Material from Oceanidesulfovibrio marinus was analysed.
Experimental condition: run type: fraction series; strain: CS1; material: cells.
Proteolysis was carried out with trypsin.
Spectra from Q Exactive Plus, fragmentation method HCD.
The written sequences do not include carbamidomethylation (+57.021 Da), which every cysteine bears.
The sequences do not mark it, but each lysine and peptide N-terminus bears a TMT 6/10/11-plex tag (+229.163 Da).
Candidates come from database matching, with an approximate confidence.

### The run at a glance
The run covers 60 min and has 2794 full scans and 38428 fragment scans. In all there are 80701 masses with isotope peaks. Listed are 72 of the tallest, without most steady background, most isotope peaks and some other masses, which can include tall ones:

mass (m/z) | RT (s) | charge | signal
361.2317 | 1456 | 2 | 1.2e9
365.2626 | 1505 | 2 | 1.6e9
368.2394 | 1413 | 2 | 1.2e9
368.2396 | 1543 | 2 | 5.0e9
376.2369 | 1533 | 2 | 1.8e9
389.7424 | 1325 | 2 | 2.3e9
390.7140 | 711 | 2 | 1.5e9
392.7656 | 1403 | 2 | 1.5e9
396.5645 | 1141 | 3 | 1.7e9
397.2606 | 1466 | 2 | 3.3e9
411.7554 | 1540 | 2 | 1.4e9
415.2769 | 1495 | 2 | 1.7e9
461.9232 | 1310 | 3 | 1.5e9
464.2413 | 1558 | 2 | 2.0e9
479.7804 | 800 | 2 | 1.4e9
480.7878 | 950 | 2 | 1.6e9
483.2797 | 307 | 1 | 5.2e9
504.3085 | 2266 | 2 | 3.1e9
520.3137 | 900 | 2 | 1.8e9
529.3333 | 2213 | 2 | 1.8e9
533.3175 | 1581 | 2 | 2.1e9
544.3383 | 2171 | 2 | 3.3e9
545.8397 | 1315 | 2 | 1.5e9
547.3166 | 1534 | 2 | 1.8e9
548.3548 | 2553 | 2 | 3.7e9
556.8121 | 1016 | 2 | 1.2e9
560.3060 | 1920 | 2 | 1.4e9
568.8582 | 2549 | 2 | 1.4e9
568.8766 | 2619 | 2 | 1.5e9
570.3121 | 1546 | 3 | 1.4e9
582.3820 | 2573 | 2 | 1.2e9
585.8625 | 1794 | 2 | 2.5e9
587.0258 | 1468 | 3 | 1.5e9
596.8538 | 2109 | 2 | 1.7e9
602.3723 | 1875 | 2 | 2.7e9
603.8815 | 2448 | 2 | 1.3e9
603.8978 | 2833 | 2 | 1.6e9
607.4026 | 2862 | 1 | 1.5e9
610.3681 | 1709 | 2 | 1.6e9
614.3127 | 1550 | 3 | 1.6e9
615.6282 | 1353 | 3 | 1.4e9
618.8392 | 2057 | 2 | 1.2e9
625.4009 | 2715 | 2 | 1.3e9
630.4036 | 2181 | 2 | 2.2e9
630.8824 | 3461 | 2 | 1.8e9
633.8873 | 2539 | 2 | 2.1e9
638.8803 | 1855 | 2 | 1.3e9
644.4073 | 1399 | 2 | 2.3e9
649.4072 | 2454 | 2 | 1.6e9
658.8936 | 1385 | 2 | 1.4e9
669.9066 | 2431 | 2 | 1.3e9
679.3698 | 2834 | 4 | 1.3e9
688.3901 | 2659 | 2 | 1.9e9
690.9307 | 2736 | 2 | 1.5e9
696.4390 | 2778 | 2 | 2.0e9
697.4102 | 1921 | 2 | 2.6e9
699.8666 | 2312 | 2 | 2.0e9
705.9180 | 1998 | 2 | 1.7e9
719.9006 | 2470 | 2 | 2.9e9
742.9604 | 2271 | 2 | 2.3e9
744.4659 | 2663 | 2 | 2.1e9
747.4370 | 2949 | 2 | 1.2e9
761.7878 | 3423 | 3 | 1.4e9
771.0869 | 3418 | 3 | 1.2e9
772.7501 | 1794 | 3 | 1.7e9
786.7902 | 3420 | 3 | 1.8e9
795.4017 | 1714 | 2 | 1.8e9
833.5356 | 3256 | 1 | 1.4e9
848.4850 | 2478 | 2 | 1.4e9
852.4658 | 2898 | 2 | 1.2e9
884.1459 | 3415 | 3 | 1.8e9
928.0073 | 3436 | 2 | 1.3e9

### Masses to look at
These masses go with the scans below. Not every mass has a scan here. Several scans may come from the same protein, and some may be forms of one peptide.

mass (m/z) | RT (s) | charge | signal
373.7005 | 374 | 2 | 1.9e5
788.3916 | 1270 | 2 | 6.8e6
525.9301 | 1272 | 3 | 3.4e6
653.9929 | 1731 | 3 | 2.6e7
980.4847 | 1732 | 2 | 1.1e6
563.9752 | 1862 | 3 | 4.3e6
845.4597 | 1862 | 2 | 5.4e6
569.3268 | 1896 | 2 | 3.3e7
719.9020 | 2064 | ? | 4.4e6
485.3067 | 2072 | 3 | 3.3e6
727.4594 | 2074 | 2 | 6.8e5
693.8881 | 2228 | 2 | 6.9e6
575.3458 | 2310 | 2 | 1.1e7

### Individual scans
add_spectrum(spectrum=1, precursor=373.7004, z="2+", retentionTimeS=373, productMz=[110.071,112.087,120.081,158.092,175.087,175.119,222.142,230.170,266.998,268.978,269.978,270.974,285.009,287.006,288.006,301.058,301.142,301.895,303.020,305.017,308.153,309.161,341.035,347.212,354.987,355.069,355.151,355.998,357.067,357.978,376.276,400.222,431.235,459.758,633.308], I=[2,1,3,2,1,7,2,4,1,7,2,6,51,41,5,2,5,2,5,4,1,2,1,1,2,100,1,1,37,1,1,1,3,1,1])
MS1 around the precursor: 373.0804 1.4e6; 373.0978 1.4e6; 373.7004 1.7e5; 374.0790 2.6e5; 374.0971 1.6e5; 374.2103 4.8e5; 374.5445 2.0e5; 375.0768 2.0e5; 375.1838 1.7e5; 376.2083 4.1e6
Assignments: no ion series assigned
Peptide: unidentified

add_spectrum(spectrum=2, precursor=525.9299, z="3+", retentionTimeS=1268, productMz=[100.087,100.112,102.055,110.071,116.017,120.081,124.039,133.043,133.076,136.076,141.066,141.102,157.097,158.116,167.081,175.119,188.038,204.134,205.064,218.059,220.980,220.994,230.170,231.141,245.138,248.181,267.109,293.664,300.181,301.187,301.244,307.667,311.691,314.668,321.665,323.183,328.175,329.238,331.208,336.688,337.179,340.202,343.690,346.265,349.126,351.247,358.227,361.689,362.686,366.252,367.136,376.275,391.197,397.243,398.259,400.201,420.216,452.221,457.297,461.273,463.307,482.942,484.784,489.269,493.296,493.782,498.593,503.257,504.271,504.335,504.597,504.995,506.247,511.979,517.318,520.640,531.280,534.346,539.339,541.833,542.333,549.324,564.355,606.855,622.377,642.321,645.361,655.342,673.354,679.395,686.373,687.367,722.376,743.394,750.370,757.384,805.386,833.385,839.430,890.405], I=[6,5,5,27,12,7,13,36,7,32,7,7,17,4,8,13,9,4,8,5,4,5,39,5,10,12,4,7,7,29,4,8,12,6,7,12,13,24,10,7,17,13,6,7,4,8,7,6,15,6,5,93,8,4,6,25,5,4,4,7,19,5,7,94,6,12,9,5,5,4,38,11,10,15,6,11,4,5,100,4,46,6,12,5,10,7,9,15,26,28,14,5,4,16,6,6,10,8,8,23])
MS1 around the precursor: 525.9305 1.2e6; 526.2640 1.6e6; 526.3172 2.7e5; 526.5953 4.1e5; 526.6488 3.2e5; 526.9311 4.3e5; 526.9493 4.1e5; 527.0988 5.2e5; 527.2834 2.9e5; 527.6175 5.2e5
Assignments: y2 (539.339), b2 (489.269), y1 (376.275), intact tag (230.170), parent-64^3 (504.597), immonium C(cam) (133.043), immonium Y (136.076), y4-64 (679.395), b4 (673.354), b1 (329.238), b6 (890.405), y4 (743.394), b4-18 (655.342), y3 (686.373), y3-64^2 (311.691), y3-64 (622.377), a5 (805.386), a4 (645.361), y5-64 (839.430), b5 (833.385), a2 (461.273), y3^2 (343.690), y5-64^2 (420.216), a1 (301.244), y5^2 (452.221)
Peptide: VCPSCGM[Oxidation]YK (firm, 99%)

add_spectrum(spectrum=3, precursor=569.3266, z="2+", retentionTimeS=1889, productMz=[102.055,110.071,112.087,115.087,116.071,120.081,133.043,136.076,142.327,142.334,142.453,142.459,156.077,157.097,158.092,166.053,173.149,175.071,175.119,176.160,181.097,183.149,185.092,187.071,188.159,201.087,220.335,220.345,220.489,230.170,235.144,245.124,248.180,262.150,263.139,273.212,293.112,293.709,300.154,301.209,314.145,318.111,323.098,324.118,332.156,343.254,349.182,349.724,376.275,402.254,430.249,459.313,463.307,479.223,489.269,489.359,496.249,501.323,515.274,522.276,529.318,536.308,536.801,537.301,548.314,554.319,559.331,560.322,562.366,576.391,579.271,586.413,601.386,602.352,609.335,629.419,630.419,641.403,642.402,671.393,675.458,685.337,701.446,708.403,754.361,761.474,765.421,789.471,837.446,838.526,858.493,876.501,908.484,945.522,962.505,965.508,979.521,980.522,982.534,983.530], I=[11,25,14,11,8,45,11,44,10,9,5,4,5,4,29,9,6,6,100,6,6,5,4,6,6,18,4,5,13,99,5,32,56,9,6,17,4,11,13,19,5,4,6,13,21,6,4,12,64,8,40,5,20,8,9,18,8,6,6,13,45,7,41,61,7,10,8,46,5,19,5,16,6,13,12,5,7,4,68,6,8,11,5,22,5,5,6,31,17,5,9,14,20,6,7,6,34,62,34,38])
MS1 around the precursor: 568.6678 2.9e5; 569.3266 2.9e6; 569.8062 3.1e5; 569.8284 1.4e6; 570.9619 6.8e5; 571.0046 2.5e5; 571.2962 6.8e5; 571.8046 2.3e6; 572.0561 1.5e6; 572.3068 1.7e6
Assignments: y1 (175.119), intact tag (230.170), b4 (642.402), parent-18^2 (560.322), b3 (529.318), immonium F (120.081), b2 (430.249), y2-17 (245.124), b5 (789.471), y1-17 (158.092), y6 (708.403), y3-17 (332.156), b1 (301.209), y7 (837.446), a1 (273.212), immonium R-17 (112.087), b6 (876.501), y5 (609.335), immonium E (102.055), y2 (262.150), int EVLF (489.269), b6-18 (858.493), y4 (496.249), y4-17 (479.223), a2 (402.254), b7-18 (945.522), a3 (501.323), a5 (761.474), y3 (349.182)
Peptide: AEVLFSSR (firm, 99%)

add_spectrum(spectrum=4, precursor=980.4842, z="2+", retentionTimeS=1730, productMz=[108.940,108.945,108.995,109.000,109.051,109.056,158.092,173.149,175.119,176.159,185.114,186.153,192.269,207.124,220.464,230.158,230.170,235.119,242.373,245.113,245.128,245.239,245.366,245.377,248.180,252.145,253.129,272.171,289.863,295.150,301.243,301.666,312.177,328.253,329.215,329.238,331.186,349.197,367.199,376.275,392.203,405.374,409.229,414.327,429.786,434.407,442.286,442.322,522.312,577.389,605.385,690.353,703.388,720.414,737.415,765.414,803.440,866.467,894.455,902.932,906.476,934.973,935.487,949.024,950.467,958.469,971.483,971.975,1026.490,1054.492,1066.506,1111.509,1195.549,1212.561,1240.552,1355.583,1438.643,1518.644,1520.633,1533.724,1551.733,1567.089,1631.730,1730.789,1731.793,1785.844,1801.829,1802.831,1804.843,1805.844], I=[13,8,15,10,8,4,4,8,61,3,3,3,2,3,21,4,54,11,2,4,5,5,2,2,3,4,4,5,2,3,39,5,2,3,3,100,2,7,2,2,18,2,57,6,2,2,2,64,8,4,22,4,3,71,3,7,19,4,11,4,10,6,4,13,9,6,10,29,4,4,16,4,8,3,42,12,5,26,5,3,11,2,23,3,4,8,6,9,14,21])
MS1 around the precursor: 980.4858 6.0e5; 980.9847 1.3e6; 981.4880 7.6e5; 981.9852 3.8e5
Assignments: b1 (329.238), y6 (720.414), b2 (442.322), y1 (175.119), y3 (409.229), intact tag (230.170), b8 (1240.552), a1 (301.243), parent-17^2 (971.975), y12 (1518.644), y13 (1631.730), b3 (605.385), y3-17 (392.203), y9 (1066.506), y11 (1355.583), b11 (1551.733), int PH (235.119), b5 (894.455), y8 (906.476), parent-18^2 (971.483), y4 (522.312), y10 (1195.549), b13 (1785.844), b4 (765.414), a2 (414.327), b10 (1438.643), y1-17 (158.092), b7 (1111.509), b6 (1054.492), a5 (866.467), a3 (577.389), a6 (1026.490), a8 (1212.561), b11-18 (1533.724), y6-17 (703.388), y2-17 (295.150), int PH-28 (207.124), a4 (737.415), y2 (312.177)
Peptide: VIYCECGEPTLPHR (firm, 99%)

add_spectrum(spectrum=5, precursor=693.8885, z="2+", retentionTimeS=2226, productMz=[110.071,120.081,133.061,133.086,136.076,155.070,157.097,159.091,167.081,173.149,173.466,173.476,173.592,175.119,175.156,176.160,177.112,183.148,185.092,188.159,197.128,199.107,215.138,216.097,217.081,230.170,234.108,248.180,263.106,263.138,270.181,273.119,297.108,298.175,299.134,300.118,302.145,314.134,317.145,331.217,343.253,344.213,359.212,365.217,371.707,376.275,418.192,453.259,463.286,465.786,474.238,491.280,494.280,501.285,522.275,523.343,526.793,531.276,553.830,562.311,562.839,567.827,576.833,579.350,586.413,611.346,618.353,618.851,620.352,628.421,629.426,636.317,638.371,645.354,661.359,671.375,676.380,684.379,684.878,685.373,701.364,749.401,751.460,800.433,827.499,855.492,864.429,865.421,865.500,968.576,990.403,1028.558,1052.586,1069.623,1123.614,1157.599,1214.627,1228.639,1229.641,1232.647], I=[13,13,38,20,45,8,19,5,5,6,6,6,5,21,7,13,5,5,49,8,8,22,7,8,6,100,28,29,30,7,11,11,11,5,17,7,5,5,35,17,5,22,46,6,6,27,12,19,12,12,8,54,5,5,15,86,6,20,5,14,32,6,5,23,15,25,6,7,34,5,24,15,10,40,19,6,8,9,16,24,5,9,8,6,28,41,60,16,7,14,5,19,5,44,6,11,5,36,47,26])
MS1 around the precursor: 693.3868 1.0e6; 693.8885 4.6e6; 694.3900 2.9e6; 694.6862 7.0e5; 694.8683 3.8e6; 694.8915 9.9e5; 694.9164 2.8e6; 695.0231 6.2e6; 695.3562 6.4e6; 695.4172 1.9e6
Assignments: no ion series assigned
Peptide: no reliable match

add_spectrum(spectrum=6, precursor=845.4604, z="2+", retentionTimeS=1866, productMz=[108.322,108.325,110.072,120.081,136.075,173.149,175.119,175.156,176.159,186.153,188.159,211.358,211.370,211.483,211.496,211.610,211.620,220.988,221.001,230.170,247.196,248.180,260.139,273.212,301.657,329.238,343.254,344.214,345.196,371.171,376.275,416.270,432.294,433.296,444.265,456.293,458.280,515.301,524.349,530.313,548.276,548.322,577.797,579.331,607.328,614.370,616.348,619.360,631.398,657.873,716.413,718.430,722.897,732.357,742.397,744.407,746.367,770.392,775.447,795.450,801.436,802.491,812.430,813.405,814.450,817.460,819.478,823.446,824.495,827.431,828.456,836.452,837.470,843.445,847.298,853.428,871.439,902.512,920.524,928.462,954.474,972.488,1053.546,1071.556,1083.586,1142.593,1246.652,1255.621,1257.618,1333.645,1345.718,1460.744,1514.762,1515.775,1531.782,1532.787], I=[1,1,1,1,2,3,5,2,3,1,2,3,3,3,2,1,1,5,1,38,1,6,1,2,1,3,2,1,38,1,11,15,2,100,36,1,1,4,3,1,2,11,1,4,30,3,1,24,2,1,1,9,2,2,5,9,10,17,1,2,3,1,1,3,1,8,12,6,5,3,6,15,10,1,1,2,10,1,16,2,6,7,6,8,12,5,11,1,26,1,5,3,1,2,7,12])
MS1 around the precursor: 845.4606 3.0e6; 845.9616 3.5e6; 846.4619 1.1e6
Assignments: y2 (433.296), b1 (345.196), intact tag (230.170), b2 (444.265), b3 (607.328), b9 (1257.618), y4 (619.360), b4 (770.392), y7 (920.524), a2 (416.270), parent-18^2 (836.452), y8 (1083.586), y6 (819.478), y9 (1246.652), y1 (376.275), y3 (548.322), b5 (871.439), y5 (718.430), b7 (1071.556), b6 (972.488), b7-18 (1053.546), b6-18 (954.474), a4 (742.397), y10 (1345.718), b8 (1142.593), a3 (579.331), immonium Y (136.075), b5-18 (853.428), a5 (843.445), y3-18 (530.313), y7-18 (902.512)
Peptide: DVYYTTVADGK (firm, 99%)

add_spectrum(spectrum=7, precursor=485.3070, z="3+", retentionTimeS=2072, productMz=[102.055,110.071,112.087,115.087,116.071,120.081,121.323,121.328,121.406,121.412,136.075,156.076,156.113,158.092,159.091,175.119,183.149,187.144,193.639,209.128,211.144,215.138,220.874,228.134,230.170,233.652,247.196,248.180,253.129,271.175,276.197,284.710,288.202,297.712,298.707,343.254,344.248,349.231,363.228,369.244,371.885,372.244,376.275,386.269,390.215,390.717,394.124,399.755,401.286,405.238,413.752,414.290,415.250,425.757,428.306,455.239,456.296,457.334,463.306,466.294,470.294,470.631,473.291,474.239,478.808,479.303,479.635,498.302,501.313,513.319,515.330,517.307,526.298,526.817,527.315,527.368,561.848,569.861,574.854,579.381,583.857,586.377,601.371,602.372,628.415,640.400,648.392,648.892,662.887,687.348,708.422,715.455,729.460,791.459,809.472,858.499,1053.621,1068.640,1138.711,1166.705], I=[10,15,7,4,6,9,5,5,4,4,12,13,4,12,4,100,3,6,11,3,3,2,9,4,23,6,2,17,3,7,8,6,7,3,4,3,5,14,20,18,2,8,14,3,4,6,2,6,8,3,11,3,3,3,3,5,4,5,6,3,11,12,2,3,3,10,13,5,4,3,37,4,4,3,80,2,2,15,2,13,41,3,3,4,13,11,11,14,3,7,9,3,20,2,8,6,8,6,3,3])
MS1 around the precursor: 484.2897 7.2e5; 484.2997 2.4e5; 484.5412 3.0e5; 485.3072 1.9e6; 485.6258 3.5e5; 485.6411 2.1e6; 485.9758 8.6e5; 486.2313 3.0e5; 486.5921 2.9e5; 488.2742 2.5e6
Assignments: y1 (175.119), b7^2 (527.315), b8^2 (583.857), y4 (515.330), intact tag (230.170), y6 (729.460), b4^2 (363.228), y5 (628.415), b3-17 (579.381), parent-17^3 (479.635), y1-17 (158.092), b5^2 (413.752), b1^2 (193.639), b9^2 (640.400), b6^2 (470.294), parent-18^3 (479.303), immonium E (102.055), b4-17 (708.422), b7 (1053.621), b5-17 (809.472), y3 (401.286), immonium R-17 (112.087), y2 (288.202), y2-17 (271.175), y7 (858.499), int TI-28 (187.144), b2-17^2 (233.652), y9 (1068.640), y4-17 (498.302), b3^2 (298.707), int IN (228.134), int PL-28 (183.149), b2-17 (466.294), int PL (211.144), b1 (386.269), b5-17^2 (405.238), a8 (1138.711), b8 (1166.705), int TI (215.138), b8-18^2 (574.854)
Peptide: RPLETINLIR (firm, 99%)

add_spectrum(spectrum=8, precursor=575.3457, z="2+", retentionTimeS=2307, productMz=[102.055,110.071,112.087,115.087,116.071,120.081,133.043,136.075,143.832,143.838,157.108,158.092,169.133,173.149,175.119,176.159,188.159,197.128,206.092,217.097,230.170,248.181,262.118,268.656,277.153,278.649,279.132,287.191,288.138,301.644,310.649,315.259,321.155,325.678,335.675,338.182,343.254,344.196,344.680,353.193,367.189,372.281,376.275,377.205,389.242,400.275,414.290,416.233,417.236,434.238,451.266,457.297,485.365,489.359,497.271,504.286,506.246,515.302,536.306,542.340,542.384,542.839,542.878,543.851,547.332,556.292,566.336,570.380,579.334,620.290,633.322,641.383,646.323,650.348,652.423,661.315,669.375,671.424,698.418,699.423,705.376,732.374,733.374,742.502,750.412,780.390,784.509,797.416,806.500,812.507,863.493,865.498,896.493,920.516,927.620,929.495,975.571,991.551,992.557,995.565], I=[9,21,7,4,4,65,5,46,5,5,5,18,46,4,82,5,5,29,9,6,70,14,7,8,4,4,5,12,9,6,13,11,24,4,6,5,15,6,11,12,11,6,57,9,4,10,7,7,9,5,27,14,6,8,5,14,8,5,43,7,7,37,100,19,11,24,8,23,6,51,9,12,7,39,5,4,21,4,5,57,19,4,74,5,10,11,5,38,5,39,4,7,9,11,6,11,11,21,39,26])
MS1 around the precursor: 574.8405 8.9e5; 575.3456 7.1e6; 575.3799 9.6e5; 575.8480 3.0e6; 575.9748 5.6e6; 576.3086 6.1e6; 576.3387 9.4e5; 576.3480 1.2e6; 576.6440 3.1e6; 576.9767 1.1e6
Assignments: y1 (175.119), intact tag (230.170), b5 (699.423), immonium Y (136.075), b6 (812.507), y3 (451.266), y2-17 (321.155), b4 (570.380), y1-17 (158.092), b3 (457.297), b1 (287.191), b7 (975.571), b2 (400.275), y6 (750.412), immonium E (102.055), parent-18^2 (566.336), a4 (542.384), immonium R-17 (112.087), a2 (372.281), y3-17 (434.238), y1-18 (157.108), a6 (784.509), y2 (338.182), a5 (671.424), y7 (863.493)
Peptide: GLGIELYR (firm, 99%)
Likely also present: M[Oxidation]ENIPVFNCK (3+), giving y1 (376.275), b2 (506.246), y2 (536.306), b3 (620.290), y3 (650.348), b4 (733.374), y4 (797.416), b6 (929.495)

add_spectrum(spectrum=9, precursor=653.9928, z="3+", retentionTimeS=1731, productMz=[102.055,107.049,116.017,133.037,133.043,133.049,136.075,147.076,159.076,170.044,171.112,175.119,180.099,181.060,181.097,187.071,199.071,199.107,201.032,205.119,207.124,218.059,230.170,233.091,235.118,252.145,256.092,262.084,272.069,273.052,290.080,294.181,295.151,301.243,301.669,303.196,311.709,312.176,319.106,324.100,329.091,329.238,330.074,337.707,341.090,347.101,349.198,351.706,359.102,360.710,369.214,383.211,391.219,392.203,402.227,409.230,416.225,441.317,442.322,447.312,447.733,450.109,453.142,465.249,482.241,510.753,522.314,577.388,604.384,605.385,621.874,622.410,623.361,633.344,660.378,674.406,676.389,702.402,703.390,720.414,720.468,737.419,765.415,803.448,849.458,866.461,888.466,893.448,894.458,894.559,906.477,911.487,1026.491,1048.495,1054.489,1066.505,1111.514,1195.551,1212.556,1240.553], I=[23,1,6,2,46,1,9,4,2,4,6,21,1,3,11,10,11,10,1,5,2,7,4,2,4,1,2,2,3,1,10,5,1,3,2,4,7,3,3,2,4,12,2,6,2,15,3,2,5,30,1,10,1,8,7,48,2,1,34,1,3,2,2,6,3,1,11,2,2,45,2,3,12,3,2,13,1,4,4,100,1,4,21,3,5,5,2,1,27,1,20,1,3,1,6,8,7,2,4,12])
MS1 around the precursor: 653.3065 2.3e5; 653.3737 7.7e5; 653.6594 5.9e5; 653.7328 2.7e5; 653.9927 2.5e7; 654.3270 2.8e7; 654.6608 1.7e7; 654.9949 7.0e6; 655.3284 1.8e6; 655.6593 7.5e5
Same neutral mass as scan 4, at another charge and at about the same time. The peaks in common include scan 4's y1, y2, y3, y4, y6, y8, y9 and y10.
Assignments: y6 (720.414), y3 (409.230), immonium C(cam) (133.043), b3 (605.385), b2 (442.322), y6^2 (360.710), b5 (894.458), immonium E (102.055), y1 (175.119), b4 (765.415), y8 (906.477), int ECG (347.101), y5 (623.361), b8 (1240.553), b1 (329.238), y4 (522.314), int PT-18 (181.097), int GE (187.071), int CE (290.080), int PT (199.107), immonium Y (136.075), y9 (1066.505), y3-17 (392.203), b7 (1111.514), int CG (218.059), int PT-28 (171.112), b6 (1054.489), a5 (866.461), y3^2 (205.119), y7 (849.458), int ECG-18 (329.091), a4 (737.419), a8 (1212.556), intact tag (230.170), y6-17 (703.390), int PH (235.118), y6-18 (702.402), a1 (301.243), int CE-18 (272.069), y2 (312.176), a6 (1026.491), y7-18^2 (416.225), y10 (1195.551), int YC (324.100), int CEC (450.109), int GE-28 (159.076), int YCE (453.142), y8-18 (888.466), int CE-28 (262.084), a3 (577.388), int PH-28 (207.124), y6-18^2 (351.706), y3-18 (391.219), y2-17 (295.151), y9-18 (1048.495)
Peptide: VIYCECGEPTLPHR (firm, 99%)

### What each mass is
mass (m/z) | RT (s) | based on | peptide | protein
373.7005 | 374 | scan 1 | unknown | -
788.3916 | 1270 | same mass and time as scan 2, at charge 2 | VCPSCGM[Oxidation]YK | rpmF
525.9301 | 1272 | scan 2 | VCPSCGM[Oxidation]YK | rpmF
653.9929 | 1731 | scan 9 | VIYCECGEPTLPHR | rpmF
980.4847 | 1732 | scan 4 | VIYCECGEPTLPHR | rpmF
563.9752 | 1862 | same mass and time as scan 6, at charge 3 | DVYYTTVADGK | ABC transporter substrate-binding protein (A0ABX6NLX7)
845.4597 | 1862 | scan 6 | DVYYTTVADGK | ABC transporter substrate-binding protein (A0ABX6NLX7)
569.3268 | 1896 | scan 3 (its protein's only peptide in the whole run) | AEVLFSSR | Uncharacterized protein (A0A6P1ZIR7) (rests on one peptide)
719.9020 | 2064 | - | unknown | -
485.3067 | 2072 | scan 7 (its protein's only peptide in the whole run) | RPLETINLIR | YcaO domain-containing protein (A0ABX6NKT8) (rests on one peptide)
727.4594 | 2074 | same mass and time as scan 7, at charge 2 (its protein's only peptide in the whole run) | RPLETINLIR | YcaO domain-containing protein (A0ABX6NKT8) (rests on one peptide)
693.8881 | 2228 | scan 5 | unknown | -
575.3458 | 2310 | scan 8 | GLGIELYR | ABC transporter substrate-binding protein (A0ABX6NLX7)

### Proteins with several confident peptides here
- Scans 2, 4 and 9: 2 peptides of Large ribosomal subunit protein bL32 (rpmF, A0A6P1ZDM5). These scans cover residues 27-49 of its 59 residues.
- Scans 6 and 8: 2 peptides of ABC transporter substrate-binding protein (E8L03_19960, A0ABX6NLX7). These scans cover residues 59-66 and 402-412 of its 424 residues.